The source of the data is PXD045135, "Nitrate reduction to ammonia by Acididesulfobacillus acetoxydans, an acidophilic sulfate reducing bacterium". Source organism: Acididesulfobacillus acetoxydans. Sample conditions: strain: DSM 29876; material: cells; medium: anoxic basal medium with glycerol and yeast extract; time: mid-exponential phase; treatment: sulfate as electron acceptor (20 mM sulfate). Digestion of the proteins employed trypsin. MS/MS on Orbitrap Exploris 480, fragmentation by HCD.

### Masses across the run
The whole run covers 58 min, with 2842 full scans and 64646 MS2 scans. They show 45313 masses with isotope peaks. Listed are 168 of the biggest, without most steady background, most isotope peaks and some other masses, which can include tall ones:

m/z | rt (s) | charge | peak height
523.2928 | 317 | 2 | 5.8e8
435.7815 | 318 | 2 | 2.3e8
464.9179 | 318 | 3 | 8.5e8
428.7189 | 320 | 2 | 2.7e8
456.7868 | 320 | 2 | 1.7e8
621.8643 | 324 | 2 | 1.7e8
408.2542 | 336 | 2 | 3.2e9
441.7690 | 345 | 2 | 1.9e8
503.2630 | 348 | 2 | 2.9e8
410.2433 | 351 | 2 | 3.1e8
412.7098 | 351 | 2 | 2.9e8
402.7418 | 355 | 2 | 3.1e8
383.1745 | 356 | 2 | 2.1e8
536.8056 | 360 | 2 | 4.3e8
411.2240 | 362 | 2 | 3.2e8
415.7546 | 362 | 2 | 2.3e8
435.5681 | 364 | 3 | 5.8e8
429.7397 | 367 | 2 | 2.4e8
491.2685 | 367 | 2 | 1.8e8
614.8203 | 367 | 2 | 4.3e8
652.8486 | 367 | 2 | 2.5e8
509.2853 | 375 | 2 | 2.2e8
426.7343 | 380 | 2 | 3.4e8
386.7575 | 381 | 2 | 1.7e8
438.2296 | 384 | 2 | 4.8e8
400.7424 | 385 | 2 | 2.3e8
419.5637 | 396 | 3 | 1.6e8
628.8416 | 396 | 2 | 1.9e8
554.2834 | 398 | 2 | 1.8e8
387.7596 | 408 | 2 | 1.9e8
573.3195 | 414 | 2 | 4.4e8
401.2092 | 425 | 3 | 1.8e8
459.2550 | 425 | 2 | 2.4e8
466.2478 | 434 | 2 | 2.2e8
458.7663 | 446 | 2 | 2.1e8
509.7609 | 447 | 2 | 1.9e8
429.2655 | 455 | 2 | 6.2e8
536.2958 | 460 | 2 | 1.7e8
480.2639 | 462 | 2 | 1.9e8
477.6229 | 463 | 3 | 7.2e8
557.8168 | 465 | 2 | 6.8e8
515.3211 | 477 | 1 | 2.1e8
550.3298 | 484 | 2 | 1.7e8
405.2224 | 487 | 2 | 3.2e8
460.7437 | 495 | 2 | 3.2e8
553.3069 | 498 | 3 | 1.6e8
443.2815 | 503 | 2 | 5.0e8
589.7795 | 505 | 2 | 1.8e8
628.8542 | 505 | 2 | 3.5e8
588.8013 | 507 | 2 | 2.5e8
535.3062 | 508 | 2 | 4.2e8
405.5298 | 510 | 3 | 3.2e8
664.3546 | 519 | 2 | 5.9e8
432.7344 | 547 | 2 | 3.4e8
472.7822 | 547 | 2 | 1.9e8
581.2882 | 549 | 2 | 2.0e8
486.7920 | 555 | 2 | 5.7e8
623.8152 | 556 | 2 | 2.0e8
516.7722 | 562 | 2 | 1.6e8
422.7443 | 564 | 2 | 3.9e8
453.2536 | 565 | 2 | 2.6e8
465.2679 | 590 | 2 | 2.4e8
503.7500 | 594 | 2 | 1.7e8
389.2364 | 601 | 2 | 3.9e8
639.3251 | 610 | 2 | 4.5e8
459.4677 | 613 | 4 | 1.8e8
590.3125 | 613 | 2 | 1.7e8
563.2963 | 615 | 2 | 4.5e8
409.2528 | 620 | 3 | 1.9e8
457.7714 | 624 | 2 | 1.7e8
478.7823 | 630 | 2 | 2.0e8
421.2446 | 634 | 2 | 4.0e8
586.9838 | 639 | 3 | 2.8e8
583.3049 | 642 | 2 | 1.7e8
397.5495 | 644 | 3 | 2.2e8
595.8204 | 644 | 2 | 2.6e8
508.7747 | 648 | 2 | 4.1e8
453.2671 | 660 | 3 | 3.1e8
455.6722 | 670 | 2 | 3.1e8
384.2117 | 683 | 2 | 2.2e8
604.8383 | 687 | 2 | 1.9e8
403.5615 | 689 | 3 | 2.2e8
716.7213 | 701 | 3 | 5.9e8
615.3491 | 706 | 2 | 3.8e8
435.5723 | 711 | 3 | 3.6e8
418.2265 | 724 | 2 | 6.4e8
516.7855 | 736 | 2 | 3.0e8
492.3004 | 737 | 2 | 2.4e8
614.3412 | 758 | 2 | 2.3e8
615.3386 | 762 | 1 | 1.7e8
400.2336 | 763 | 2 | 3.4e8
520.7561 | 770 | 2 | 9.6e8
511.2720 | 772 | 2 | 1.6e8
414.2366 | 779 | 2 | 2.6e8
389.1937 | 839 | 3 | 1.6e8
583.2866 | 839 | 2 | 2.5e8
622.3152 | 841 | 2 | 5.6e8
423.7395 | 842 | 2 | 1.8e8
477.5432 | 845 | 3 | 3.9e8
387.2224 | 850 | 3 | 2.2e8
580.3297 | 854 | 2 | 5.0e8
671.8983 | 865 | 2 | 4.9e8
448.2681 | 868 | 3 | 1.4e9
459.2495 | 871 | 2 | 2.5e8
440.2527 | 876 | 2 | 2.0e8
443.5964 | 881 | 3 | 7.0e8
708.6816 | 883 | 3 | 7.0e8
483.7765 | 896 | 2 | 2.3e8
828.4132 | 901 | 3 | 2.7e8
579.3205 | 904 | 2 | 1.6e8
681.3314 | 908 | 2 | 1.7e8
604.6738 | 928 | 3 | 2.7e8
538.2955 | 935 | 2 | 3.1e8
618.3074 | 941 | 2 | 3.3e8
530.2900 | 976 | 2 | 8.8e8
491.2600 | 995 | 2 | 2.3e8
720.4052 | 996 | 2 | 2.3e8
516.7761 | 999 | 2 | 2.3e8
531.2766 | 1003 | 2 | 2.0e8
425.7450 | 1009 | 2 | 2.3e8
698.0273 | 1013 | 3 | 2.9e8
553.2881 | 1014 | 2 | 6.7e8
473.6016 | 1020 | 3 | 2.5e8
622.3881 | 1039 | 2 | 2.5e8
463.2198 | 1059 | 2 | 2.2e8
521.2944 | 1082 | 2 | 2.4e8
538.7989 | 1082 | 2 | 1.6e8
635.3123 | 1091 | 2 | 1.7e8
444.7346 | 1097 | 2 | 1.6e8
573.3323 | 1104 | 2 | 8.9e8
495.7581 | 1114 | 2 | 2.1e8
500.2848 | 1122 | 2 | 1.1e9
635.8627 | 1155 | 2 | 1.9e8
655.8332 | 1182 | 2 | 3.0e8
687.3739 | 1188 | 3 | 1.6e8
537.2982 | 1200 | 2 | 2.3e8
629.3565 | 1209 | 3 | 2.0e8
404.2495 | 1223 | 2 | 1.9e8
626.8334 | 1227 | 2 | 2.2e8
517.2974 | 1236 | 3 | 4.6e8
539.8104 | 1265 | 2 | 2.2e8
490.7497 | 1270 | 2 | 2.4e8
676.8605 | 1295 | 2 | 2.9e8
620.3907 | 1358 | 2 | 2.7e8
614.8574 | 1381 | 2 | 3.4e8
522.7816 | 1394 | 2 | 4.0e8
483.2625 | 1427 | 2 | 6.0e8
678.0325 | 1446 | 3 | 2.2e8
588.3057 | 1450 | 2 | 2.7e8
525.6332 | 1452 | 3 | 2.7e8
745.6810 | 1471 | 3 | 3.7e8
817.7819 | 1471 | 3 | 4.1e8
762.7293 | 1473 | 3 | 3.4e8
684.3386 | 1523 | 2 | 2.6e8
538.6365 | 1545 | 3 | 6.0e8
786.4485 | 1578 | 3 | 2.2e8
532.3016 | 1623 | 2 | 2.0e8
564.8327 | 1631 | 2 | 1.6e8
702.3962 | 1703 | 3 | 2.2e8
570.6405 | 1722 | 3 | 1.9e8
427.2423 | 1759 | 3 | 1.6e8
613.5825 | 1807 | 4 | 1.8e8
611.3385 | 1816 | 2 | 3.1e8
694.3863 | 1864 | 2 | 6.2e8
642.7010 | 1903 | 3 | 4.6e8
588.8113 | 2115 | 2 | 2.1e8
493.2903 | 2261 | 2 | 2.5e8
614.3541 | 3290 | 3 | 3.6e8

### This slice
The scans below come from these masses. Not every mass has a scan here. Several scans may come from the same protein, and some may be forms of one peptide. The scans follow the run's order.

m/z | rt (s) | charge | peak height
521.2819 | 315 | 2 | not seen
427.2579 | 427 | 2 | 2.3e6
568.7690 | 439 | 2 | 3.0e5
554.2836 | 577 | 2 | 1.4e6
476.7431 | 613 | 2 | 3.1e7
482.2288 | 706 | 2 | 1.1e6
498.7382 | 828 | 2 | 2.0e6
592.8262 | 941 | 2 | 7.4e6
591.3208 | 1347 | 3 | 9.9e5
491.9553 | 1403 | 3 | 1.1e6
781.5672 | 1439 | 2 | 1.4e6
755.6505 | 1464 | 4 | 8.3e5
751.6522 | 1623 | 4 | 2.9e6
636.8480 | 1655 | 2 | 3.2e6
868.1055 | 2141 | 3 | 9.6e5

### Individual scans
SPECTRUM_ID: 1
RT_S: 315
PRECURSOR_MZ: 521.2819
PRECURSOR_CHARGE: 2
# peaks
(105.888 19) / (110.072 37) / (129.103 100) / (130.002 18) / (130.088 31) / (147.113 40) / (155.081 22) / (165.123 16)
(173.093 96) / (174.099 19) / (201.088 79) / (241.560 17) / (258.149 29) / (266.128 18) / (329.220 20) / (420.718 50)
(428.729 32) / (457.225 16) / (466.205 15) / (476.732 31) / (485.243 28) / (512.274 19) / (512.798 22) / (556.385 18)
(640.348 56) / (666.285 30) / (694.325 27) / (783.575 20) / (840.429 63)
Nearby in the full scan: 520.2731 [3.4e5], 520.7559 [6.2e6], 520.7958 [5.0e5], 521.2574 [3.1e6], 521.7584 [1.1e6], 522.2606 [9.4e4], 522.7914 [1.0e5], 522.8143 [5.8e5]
Peak annotations: -
Rank 1: none found

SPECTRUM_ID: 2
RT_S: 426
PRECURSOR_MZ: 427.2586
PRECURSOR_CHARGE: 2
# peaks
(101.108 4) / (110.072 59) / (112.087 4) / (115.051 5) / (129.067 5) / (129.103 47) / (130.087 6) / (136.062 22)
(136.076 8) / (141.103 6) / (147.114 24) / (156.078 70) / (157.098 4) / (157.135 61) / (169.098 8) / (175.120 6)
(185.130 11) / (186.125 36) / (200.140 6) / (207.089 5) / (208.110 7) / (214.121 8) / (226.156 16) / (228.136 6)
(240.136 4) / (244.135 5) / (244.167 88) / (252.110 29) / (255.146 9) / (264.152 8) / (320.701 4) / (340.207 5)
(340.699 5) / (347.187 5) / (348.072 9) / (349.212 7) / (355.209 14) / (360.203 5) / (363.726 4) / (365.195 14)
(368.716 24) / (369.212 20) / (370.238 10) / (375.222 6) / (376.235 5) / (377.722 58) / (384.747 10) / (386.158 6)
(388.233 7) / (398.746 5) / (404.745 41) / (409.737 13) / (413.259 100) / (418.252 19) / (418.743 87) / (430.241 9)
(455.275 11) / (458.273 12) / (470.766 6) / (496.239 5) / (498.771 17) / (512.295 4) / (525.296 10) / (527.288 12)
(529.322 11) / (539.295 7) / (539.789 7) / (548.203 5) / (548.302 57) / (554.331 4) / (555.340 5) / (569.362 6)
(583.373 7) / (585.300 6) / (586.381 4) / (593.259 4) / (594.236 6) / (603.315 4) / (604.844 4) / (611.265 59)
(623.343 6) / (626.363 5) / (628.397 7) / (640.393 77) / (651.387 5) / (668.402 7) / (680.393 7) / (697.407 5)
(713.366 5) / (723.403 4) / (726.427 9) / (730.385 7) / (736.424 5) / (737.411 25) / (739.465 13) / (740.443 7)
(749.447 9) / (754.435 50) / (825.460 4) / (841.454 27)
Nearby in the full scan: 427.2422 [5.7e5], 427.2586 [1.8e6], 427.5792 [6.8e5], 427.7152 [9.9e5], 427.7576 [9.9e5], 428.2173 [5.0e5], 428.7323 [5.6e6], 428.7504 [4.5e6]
Peak annotations: -
Rank 1: no confident match

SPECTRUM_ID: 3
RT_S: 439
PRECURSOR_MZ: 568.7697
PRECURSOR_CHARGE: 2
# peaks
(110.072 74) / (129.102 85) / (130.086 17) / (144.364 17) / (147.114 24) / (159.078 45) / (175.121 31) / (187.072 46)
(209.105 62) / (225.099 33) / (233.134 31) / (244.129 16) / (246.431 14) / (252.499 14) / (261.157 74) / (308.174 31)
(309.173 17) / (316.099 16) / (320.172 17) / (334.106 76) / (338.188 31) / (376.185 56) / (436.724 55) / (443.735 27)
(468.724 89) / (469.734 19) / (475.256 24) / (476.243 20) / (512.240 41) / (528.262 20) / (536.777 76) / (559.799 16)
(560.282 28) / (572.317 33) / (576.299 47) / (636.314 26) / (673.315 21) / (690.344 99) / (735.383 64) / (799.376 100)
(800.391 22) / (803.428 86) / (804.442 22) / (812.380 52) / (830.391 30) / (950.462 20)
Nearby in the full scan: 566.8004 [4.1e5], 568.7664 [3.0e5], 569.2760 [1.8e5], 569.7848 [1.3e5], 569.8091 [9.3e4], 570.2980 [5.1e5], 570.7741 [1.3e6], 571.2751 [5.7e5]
Peak annotations: y1 at 147.11 | y2 at 261.16 | y3 at 376.19 | y4 at 475.26 | y5 at 576.30 | y6 at 690.34 | y7 at 803.43 | y8 at 950.46 | b2 at 187.07 | b3 at 334.11 | y1-18 at 129.10 | y1-17 at 130.09 | y2-17 at 244.13 | y6-17 at 673.32 | b3-18 at 316.10 | b8-64 at 812.38 | a2 at 159.08
Rank 1: GEM[+15.9949]LNTVDNK (prob. 99%)
From: GrpB/Dephospho-CoA kinase (DEACI_1106, A0A8S0VW74)

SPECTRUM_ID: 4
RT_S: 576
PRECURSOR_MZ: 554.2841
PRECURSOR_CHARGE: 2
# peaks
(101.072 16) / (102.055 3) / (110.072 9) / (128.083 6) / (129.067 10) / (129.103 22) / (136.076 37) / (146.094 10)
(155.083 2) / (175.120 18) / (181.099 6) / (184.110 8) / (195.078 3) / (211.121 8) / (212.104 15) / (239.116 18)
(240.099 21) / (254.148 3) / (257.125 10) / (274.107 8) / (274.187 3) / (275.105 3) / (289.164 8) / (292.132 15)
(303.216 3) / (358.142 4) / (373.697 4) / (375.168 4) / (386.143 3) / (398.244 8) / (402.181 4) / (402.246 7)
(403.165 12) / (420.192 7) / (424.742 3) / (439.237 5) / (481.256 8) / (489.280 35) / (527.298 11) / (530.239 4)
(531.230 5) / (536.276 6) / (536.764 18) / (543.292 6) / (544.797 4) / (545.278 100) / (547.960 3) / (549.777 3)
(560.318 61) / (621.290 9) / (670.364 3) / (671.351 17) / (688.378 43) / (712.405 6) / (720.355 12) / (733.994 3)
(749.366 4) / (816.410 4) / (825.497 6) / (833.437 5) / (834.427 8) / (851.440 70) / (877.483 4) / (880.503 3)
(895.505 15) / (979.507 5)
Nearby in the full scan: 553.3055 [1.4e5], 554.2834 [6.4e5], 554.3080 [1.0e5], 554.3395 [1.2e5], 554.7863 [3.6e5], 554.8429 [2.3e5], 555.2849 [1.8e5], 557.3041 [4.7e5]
Peak annotations: y1 at 175.12 | y2 at 289.16 | y3 at 402.25 | y4 at 489.28 | y5 at 560.32 | y6 at 688.38 | y7 at 851.44 | y8 at 979.51 | b2 at 257.13 | b3 at 420.19 | y5-17 at 543.29 | y6-18 at 670.36 | y6-17 at 671.35 | y7-18 at 833.44 | b2-18 at 239.12 | b2-17 at 240.10 | b3-18 at 402.18 | b3-17 at 403.17 | b4-18 at 530.24 | a1 at 101.07 | prec-18^2 at 545.28 | int(QY) at 292.13 | imm Y at 136.08
Rank 1: QQYQASLNR (prob. 99%)
From: Uroporphyrinogen decarboxylase (DEACI_3311, A0A8S0WHE5)

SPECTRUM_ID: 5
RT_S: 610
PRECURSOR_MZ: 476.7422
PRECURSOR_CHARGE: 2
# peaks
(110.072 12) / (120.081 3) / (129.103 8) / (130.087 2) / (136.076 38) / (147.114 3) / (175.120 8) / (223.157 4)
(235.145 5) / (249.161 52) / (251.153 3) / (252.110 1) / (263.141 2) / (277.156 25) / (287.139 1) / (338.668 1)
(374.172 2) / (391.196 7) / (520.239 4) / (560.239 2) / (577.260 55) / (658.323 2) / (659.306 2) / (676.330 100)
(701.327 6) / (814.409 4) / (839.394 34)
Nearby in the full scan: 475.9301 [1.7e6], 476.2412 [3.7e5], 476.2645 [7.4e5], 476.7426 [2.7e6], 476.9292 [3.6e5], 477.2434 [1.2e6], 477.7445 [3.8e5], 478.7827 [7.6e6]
Peak annotations: y1 at 175.12 | y3 at 391.20 | y4 at 520.24 | y5 at 577.26 | y6 at 676.33 | y6^2 at 338.67 | y7 at 839.39 | b2 at 277.16 | y2-17 at 287.14 | y3-17 at 374.17 | y4-17^2 at 252.11 | y5-17 at 560.24 | y6-18 at 658.32 | y6-17 at 659.31 | a2 at 249.16 | int(YV-28) at 235.15 | int(YV) at 263.14 | imm Y at 136.08
Rank 1: IYVGESER (prob. 99%)
From: Uncharacterized ACR, COG1993 (DEACI_2098, A0A8S0WYD9)

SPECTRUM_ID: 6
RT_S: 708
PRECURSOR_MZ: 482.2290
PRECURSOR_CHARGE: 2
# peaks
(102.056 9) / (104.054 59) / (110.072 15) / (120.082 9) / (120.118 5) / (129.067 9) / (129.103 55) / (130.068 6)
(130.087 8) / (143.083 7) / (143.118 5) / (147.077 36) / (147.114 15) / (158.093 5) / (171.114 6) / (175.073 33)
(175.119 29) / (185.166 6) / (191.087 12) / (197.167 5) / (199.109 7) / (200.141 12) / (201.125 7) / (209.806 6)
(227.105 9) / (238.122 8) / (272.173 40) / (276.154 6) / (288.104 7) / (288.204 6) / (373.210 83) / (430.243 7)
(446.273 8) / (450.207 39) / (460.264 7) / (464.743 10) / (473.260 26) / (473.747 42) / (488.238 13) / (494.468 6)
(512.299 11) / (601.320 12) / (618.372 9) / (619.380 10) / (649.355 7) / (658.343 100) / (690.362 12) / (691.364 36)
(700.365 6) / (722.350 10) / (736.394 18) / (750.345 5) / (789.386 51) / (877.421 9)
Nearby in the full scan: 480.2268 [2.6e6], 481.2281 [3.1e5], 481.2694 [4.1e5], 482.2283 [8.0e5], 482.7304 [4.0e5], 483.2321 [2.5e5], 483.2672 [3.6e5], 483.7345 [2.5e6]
Peak annotations: y1 at 147.11 | y2 at 276.15 | y3 at 373.21 | y4 at 488.24 | y5 at 601.32 | y6 at 658.34 | y7 at 789.39 | b2 at 175.07 | y1-18 at 129.10 | y1-17 at 130.09 | b3-18 at 288.10 | a2 at 147.08 | int(GL-28) at 143.12 | int(GL) at 171.11 | int(PE-28) at 199.11 | int(PE) at 227.11 | imm E at 102.06 | imm M at 104.05
Rank 1: SSMGLDPEK (prob. 99%)
From: NADH-quinone oxidoreductase subunit I (nuoI, A0A8S0W9L9)

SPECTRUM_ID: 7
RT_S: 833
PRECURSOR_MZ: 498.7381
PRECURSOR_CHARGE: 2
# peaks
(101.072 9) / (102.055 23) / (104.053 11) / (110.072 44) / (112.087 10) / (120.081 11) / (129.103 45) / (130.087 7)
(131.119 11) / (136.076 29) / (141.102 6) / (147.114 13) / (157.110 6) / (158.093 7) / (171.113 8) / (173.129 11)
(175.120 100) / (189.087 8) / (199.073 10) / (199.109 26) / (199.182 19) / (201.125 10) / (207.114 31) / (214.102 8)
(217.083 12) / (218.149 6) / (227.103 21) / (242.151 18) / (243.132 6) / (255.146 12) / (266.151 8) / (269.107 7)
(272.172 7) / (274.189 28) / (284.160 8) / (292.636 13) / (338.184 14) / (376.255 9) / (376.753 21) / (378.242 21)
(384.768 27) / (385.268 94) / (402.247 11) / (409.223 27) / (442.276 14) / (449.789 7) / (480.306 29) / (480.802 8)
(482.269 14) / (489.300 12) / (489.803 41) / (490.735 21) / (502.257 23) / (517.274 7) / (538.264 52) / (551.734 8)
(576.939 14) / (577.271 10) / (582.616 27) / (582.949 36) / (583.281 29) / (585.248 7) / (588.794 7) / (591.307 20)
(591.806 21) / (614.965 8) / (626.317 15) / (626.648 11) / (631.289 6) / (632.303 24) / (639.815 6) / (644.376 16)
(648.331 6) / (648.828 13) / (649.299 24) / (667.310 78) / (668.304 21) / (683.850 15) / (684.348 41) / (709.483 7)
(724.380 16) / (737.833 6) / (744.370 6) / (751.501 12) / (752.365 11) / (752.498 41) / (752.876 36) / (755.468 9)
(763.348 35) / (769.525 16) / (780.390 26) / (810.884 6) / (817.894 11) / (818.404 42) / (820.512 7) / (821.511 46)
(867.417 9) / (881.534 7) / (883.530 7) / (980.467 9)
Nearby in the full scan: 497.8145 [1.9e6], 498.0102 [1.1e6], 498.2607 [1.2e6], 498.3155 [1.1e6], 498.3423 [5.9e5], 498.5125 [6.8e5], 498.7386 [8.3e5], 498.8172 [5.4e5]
Peak annotations: y1 at 175.12 | y2 at 338.18 | y3 at 409.22 | y4 at 538.26 | y5 at 667.31 | y6 at 780.39 | y7 at 867.42 | b2 at 217.08 | y1-18 at 157.11 | y1-17 at 158.09 | y5-18 at 649.30 | b2-18 at 199.07 | a1 at 102.06 | a2 at 189.09 | imm R-17 at 112.09 | imm Y at 136.08
Rank 1: ESIEEAYR (prob. 99%)
From: Pyridoxal phosphate homeostasis protein (DEACI_0174, A0A8S0VYB7)
Probably co-isolated: AYMDDVAGR (2+, m/z 499.23): y4 at 402.25 | y5 at 517.27 | y6 at 632.30 | y7 at 763.35

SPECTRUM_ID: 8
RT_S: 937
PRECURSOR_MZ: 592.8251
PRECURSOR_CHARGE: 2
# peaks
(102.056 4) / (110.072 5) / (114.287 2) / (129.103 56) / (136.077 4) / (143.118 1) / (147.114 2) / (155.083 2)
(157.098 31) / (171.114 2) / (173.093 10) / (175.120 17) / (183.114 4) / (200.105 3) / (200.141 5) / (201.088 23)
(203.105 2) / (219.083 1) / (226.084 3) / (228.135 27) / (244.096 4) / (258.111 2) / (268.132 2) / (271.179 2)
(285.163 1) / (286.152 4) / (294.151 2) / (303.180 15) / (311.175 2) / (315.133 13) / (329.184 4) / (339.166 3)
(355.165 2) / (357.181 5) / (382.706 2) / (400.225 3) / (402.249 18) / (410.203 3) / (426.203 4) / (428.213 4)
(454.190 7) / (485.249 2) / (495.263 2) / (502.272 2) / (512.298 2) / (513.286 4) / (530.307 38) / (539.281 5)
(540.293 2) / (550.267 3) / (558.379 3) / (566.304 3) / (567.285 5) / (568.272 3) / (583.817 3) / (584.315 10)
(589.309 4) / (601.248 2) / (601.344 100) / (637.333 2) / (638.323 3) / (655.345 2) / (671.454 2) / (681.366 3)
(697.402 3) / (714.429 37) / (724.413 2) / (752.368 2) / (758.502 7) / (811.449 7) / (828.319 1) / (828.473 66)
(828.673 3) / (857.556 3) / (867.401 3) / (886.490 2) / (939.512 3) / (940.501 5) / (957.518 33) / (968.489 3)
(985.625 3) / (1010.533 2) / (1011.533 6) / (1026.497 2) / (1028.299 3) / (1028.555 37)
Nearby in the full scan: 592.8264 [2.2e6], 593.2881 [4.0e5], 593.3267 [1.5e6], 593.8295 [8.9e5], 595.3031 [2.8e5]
Peak annotations: y1 at 175.12 | y2 at 303.18 | y3 at 402.25 | y4 at 530.31 | y5 at 601.34 | y6 at 714.43 | y7 at 828.47 | y8 at 957.52 | y9 at 1028.56 | b2 at 157.10 | b3 at 228.14 | b4 at 357.18 | b7 at 655.35 | b10 at 1010.53 | y2-17 at 286.15 | y4-18 at 512.30 | y4-17 at 513.29 | y6-17 at 697.40 | y7-17 at 811.45 | y8-18 at 939.51 | y9-17 at 1011.53 | b4-18 at 339.17 | b6-17 at 567.29 | b7-18 at 637.33 | b7-17 at 638.32 | a2 at 129.10 | a3 at 200.14 | a4 at 329.18 | prec-18^2 at 583.82 | int(VA-28) at 143.12 | int(VA) at 171.11 | int(AE-28) at 173.09 | int(AQ) at 200.11 | int(AE) at 201.09 | int(EN-18) at 226.08 | int(EN) at 244.10 | int(AEN) at 315.13 | int(AENL) at 428.21 | imm E at 102.06
Rank 1: GVAENLAQVQR (prob. 99%)
From: Pyridoxal phosphate homeostasis protein (DEACI_0174, A0A8S0VYB7)
Probably co-isolated: HSETIITEDYSQAQR (3+, m/z 593.29): y4 at 502.27 | b5 at 568.27 | y5 at 589.31 | y6 at 752.37 | y7 at 867.40

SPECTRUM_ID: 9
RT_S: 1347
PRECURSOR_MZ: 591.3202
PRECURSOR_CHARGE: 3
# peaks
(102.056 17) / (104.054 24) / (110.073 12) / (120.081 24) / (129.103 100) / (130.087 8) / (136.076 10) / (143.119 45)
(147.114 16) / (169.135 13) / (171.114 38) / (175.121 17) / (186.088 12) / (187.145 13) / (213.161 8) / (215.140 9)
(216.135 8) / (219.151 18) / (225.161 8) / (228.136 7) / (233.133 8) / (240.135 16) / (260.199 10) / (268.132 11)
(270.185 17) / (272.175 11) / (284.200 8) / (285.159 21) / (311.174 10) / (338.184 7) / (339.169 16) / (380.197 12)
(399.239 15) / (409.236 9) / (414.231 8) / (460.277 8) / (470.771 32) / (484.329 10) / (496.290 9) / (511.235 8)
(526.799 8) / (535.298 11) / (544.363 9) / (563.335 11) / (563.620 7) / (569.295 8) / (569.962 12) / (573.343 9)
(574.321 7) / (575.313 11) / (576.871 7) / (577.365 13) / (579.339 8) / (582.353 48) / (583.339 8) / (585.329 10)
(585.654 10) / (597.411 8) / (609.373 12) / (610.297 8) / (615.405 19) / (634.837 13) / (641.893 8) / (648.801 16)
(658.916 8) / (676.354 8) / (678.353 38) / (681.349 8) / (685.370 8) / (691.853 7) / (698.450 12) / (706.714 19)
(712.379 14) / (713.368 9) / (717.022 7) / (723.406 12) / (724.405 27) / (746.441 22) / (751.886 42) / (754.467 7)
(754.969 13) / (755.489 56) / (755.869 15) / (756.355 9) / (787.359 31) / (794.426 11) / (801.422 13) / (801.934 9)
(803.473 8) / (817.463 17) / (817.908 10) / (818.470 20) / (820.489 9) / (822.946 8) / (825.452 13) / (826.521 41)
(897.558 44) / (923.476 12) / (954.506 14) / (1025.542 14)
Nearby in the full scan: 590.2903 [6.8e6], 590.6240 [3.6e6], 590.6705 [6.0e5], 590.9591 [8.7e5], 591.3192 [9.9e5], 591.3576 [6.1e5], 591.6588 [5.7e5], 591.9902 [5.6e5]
Peak annotations: y5 at 575.31 | y6 at 712.38 | y9^2 at 526.80 | y11^2 at 634.84 | y12^2 at 678.35 | y13^2 at 751.89 | y14^2 at 801.42 | b2 at 171.11 | b3 at 270.19 | b4-18 at 399.24 | a2 at 143.12 | imm H at 110.07 | imm F at 120.08
Rank 1: GLVFSTDVQIHKQGKD (prob. 99%)
From: Uncharacterized ACR, COG1993 (DEACI_2098, A0A8S0WYD9)
Probably co-isolated: QGVAAGTIVIPR (2+, m/z 591.36): y1 at 175.12 | b2 at 186.09 | y2 at 272.18 | b3 at 285.16 | y4 at 484.33 | y5 at 597.41 | y8 at 826.52 | y9 at 897.56

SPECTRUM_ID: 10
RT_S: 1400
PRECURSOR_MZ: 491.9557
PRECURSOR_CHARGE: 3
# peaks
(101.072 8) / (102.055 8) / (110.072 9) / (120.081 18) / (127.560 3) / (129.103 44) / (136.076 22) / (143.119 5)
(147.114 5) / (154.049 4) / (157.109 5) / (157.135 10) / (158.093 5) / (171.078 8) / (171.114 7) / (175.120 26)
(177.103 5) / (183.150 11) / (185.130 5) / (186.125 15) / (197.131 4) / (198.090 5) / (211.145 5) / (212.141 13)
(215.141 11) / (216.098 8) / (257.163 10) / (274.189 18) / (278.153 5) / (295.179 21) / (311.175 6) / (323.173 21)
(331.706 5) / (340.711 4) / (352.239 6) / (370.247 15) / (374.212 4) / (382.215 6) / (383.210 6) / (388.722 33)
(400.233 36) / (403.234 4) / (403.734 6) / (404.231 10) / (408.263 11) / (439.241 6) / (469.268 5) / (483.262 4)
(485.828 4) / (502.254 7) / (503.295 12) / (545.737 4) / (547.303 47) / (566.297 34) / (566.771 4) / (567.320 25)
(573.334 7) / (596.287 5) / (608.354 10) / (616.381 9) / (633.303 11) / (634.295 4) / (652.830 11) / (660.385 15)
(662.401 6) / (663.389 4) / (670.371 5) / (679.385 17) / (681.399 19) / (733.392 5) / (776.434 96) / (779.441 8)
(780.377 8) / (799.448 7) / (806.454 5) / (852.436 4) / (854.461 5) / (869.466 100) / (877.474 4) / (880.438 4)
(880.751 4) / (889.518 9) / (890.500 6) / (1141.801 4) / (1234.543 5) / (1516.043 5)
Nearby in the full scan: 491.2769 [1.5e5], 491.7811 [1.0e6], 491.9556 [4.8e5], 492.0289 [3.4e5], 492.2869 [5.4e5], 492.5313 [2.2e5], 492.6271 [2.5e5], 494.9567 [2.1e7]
Peak annotations: y1 at 175.12 | y2 at 274.19 | y3 at 403.23 | y4 at 566.30 | y5 at 679.39 | y6 at 776.43 | y6^2 at 388.72 | y7 at 889.52 | y10^2 at 573.33 | b2 at 216.10 | y1-18 at 157.11 | y1-17 at 158.09 | y2-17 at 257.16 | b2-18 at 198.09 | b3-18 at 311.18 | b4-18 at 382.22 | b6-18 at 567.32 | b7-17 at 681.40 | b7-18^2 at 340.71 | a1 at 101.07 | int(IAGK) at 370.25 | int(PLY) at 374.21 | imm E at 102.06 | imm Y at 136.08
Rank 1: QSIAGKIPLYEVR (prob. 99%)
From: GrpB/Dephospho-CoA kinase (DEACI_1106, A0A8S0VW74)

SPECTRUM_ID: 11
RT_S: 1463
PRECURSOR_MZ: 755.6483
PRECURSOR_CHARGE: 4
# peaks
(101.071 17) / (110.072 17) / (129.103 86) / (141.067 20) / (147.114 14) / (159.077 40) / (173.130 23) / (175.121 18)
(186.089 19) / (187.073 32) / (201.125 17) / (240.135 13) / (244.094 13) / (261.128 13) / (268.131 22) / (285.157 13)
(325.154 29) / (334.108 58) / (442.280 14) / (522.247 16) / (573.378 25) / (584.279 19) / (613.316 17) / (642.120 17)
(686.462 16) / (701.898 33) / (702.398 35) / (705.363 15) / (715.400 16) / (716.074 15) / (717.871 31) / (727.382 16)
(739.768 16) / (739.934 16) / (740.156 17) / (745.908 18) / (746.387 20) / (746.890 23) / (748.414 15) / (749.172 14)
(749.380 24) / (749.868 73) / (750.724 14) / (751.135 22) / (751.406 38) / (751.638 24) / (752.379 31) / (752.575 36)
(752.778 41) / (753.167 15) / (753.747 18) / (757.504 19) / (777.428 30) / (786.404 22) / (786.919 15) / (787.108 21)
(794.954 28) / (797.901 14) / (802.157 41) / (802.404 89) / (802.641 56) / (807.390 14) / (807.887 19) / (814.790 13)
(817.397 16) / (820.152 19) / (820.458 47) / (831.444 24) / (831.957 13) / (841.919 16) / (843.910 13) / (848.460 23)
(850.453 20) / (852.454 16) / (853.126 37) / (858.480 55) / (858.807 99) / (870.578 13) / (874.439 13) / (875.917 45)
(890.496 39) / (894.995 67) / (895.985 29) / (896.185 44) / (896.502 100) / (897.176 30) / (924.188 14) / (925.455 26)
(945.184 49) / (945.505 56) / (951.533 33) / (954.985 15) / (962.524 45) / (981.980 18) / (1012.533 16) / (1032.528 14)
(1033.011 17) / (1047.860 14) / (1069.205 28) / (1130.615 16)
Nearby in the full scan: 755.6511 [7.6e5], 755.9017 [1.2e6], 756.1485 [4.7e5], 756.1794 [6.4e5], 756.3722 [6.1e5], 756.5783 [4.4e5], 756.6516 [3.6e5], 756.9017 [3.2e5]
Relative to scan 3, the neutral mass is about 1883.04 Da heavier. Recurring here: that scan's b2, b3 and y1.
Peak annotations: y1 at 147.11 | y5 at 573.38 | y6 at 686.46 | y7 at 757.50 | y8 at 870.58 | y13^2 at 701.90 | y15^2 at 794.95 | y17^2 at 895.00 | y18^2 at 951.53 | y20^3 at 715.40 | y21^3 at 753.75 | y23^3 at 820.46 | y24^3 at 858.48 | y26^3 at 945.18 | b2 at 187.07 | b3 at 334.11 | b26^3 at 925.46 | y1-18 at 129.10 | y16-18^2 at 850.45 | b16-18^2 at 843.91 | a2 at 159.08 | prec-18^4 at 751.14 | prec-17^4 at 751.41 | imm Q at 101.07 | y13^2 iso1 at 702.40 | y24^3 iso1 at 858.81
Rank 1: GEM[+15.9949]LNTVDNKIAESVSSDKDIAIAQKVK (prob. 99%)
From: GrpB/Dephospho-CoA kinase (DEACI_1106, A0A8S0VW74)

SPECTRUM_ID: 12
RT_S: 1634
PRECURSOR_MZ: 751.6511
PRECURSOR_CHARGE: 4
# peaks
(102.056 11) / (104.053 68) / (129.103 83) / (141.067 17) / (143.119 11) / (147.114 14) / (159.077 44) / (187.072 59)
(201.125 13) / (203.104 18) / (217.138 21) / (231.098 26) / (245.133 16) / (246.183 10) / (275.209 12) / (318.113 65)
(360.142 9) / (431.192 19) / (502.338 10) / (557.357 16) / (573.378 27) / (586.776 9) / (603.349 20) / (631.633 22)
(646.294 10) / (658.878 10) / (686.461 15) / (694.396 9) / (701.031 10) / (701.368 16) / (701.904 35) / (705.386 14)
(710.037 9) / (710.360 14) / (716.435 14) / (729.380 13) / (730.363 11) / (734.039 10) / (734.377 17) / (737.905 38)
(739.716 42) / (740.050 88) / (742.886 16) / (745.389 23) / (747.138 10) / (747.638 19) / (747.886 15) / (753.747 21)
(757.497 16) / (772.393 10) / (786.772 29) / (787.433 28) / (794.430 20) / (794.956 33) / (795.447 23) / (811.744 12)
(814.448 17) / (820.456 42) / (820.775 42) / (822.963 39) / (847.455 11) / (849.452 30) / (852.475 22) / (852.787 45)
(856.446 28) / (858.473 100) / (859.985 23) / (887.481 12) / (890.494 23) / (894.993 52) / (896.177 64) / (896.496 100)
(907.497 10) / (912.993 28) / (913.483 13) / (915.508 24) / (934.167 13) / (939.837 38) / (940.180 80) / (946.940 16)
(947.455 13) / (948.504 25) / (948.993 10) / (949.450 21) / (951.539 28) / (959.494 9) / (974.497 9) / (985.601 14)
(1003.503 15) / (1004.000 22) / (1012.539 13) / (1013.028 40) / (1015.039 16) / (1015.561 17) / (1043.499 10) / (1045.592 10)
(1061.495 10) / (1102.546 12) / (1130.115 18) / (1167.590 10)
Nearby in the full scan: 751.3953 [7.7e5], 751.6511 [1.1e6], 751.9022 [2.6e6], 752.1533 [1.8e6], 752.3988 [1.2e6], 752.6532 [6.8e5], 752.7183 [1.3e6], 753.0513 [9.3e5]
Relative to scan 11, this peptide measures about 15.99 Da lighter. The peaks in common include that scan's y7, y13^2, y15^2, y17^2, y18^2, y21^3, y23^3 and y24^3. Shifted by that mass, divided by the ion's charge: scan 11's b3 to 318.11, y26^3 to 939.84.
Peak annotations: y1 at 147.11 | y2 at 246.18 | y4 at 502.34 | y5 at 573.38 | y6 at 686.46 | y7 at 757.50 | y9 at 985.60 | y10^2 at 557.36 | y13^2 at 701.90 | y15^2 at 794.96 | y17^2 at 894.99 | y18^2 at 951.54 | y21^2 at 1130.12 | y21^3 at 753.75 | y22^3 at 786.77 | y23^3 at 820.46 | y24^3 at 858.47 | y26^3 at 939.84 | b2 at 187.07 | b3 at 318.11 | b6 at 646.29 | y1-18 at 129.10 | a2 at 159.08 | imm E at 102.06 | imm M at 104.05
Rank 1: GEMLNTVDNKIAESVSSDKDIAIAQKVK (prob. 99%)
From: GrpB/Dephospho-CoA kinase (DEACI_1106, A0A8S0VW74)

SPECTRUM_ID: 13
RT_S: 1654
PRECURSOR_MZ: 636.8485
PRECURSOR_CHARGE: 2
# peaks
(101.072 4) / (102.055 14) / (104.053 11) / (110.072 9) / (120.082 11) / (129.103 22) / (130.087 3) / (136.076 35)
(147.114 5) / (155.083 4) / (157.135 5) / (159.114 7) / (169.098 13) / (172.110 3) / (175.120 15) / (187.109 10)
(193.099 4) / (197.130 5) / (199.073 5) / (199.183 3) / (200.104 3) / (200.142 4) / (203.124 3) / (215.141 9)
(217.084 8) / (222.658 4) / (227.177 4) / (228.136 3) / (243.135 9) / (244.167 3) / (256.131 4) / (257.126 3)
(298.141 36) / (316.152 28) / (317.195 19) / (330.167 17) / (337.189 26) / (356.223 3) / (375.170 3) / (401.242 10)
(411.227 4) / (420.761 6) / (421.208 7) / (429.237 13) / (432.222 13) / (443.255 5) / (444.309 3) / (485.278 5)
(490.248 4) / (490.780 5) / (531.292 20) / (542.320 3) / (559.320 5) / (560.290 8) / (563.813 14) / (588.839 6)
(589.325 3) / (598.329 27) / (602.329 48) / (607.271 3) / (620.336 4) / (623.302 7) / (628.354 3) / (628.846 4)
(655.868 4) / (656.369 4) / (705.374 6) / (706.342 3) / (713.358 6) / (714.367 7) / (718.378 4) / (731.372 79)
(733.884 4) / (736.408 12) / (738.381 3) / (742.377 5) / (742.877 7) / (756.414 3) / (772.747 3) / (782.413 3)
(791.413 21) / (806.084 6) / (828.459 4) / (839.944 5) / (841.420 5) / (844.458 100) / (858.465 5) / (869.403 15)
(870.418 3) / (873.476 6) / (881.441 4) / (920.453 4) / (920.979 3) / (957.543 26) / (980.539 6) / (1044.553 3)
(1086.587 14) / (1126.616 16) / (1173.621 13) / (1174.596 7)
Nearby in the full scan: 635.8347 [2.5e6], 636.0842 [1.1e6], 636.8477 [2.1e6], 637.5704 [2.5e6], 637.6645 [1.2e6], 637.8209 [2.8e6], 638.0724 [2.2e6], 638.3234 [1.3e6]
Peak annotations: y1 at 175.12 | y3 at 317.20 | y4 at 432.22 | y5 at 531.29 | y6 at 602.33 | y7 at 731.37 | y8 at 844.46 | y9 at 957.54 | y10 at 1086.59 | y11 at 1173.62 | b2 at 187.11 | b3 at 316.15 | b4 at 429.24 | b5 at 542.32 | y7-18 at 713.36 | b2-18 at 169.10 | b3-18 at 298.14 | b4-18 at 411.23 | a2 at 159.11 | a4 at 401.24 | int(SE-18) at 199.07 | int(IL-28) at 199.18 | int(EI-28) at 215.14 | int(SE) at 217.08 | int(IL) at 227.18 | int(EI) at 243.14 | int(SEI) at 330.17 | int(EIL) at 356.22 | int(SEIL) at 443.26 | imm E at 102.06
Rank 1: VSEILEAVDAAR (prob. 99%)
From: ABC transporter (DEACI_2646, A0A8S0Y3E8)

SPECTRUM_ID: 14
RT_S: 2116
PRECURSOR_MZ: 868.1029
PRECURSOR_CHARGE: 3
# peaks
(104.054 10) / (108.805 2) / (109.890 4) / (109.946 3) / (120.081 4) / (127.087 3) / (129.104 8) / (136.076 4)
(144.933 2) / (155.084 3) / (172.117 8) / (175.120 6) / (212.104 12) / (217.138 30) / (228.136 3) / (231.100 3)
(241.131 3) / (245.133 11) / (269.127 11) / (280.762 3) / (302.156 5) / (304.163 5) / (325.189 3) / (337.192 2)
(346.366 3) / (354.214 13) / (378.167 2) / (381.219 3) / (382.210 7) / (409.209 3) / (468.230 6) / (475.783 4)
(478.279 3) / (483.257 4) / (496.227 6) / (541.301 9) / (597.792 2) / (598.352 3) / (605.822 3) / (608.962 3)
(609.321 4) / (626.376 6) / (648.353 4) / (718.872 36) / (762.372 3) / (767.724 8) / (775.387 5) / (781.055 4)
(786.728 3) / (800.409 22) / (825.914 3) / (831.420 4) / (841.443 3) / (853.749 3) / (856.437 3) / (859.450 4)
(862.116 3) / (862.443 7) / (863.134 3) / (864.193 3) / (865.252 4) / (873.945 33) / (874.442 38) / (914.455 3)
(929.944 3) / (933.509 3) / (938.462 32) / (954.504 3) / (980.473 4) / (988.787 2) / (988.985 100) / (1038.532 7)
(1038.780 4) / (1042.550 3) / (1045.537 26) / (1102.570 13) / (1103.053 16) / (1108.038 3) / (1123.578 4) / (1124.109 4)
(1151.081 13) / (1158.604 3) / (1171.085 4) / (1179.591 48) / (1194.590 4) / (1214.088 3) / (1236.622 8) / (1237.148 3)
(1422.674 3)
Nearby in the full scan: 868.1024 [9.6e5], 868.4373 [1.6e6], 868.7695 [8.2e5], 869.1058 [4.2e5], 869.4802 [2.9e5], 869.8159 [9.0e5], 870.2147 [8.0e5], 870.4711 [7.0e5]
Peak annotations: y1 at 175.12 | y5 at 626.38 | y8^2 at 475.78 | y9^2 at 541.30 | y10^2 at 605.82 | y12^2 at 718.87 | y13^2 at 800.41 | y14^2 at 873.95 | y15^2 at 938.46 | y16^2 at 988.99 | y17^2 at 1045.54 | y18^2 at 1102.57 | y19^2 at 1151.08 | y19^3 at 767.72 | y20^2 at 1179.59 | y20^3 at 786.73 | b2 at 245.13 | b3 at 302.16 | b8 at 856.44 | y15-17^2 at 929.94 | y16-17^2 at 980.47 | y20-17^2 at 1171.09 | b5-17 at 496.23 | b6-17 at 609.32 | a2 at 217.14 | prec-18^3 at 862.12 | prec-17^3 at 862.44 | int(GP-28) at 127.09 | int(GP) at 155.08 | int(PN) at 212.10 | int(NI) at 228.14 | int(TE) at 231.10 | int(GPN) at 269.13 | int(PNI) at 325.19 | int(TEF) at 378.17 | int(LGPN) at 382.21 | imm M at 104.05 | imm F at 120.08 | imm Y at 136.08 | y14^2 iso1 at 874.44
Rank 1: MLGPNITEFYPEEMPNLPPRTR (prob. 99%)
From: NADH-quinone oxidoreductase subunit I (nuoI, A0A8S0W9L9)

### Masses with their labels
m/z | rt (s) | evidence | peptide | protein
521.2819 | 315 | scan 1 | not assigned | -
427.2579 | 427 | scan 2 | not assigned | -
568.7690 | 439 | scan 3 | GEM[+15.9949]LNTVDNK | GrpB/Dephospho-CoA kinase (A0A8S0VW74)
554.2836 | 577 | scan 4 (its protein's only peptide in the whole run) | QQYQASLNR | Uroporphyrinogen decarboxylase (A0A8S0WHE5) (rests on one peptide)
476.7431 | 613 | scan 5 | IYVGESER | Uncharacterized ACR, COG1993 (A0A8S0WYD9)
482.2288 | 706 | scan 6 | SSMGLDPEK | nuoI
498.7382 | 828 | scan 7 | ESIEEAYR | Pyridoxal phosphate homeostasis protein (A0A8S0VYB7)
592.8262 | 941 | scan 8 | GVAENLAQVQR | Pyridoxal phosphate homeostasis protein (A0A8S0VYB7)
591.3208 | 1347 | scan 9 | GLVFSTDVQIHKQGKD | Uncharacterized ACR, COG1993 (A0A8S0WYD9)
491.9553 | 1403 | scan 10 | QSIAGKIPLYEVR | GrpB/Dephospho-CoA kinase (A0A8S0VW74)
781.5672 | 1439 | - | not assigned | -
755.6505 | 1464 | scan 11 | GEM[+15.9949]LNTVDNKIAESVSSDKDIAIAQKVK | GrpB/Dephospho-CoA kinase (A0A8S0VW74)
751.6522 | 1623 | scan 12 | GEMLNTVDNKIAESVSSDKDIAIAQKVK | GrpB/Dephospho-CoA kinase (A0A8S0VW74)
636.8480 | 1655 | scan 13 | VSEILEAVDAAR | ABC transporter (A0A8S0Y3E8)
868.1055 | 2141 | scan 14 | MLGPNITEFYPEEMPNLPPRTR | nuoI

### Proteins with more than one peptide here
- Scans 3, 10, 11 and 12: 3 peptides of GrpB/Dephospho-CoA kinase (DEACI_1106, A0A8S0VW74). These scans cover residues 2-42 of its 121 residues.
- Scans 5 and 9: 2 peptides of Uncharacterized ACR, COG1993 (DEACI_2098, A0A8S0WYD9). These scans cover residues 10-17 and 93-108 of its 108 residues.
- Scans 6 and 14: 2 peptides of NADH-quinone oxidoreductase subunit I (nuoI, A0A8S0W9L9). These scans cover residues 17-47 of its 136 residues.
- Scans 7 and 8: 2 peptides of Pyridoxal phosphate homeostasis protein (DEACI_0174, A0A8S0VYB7). These scans cover residues 2-12 and 40-47 of its 228 residues.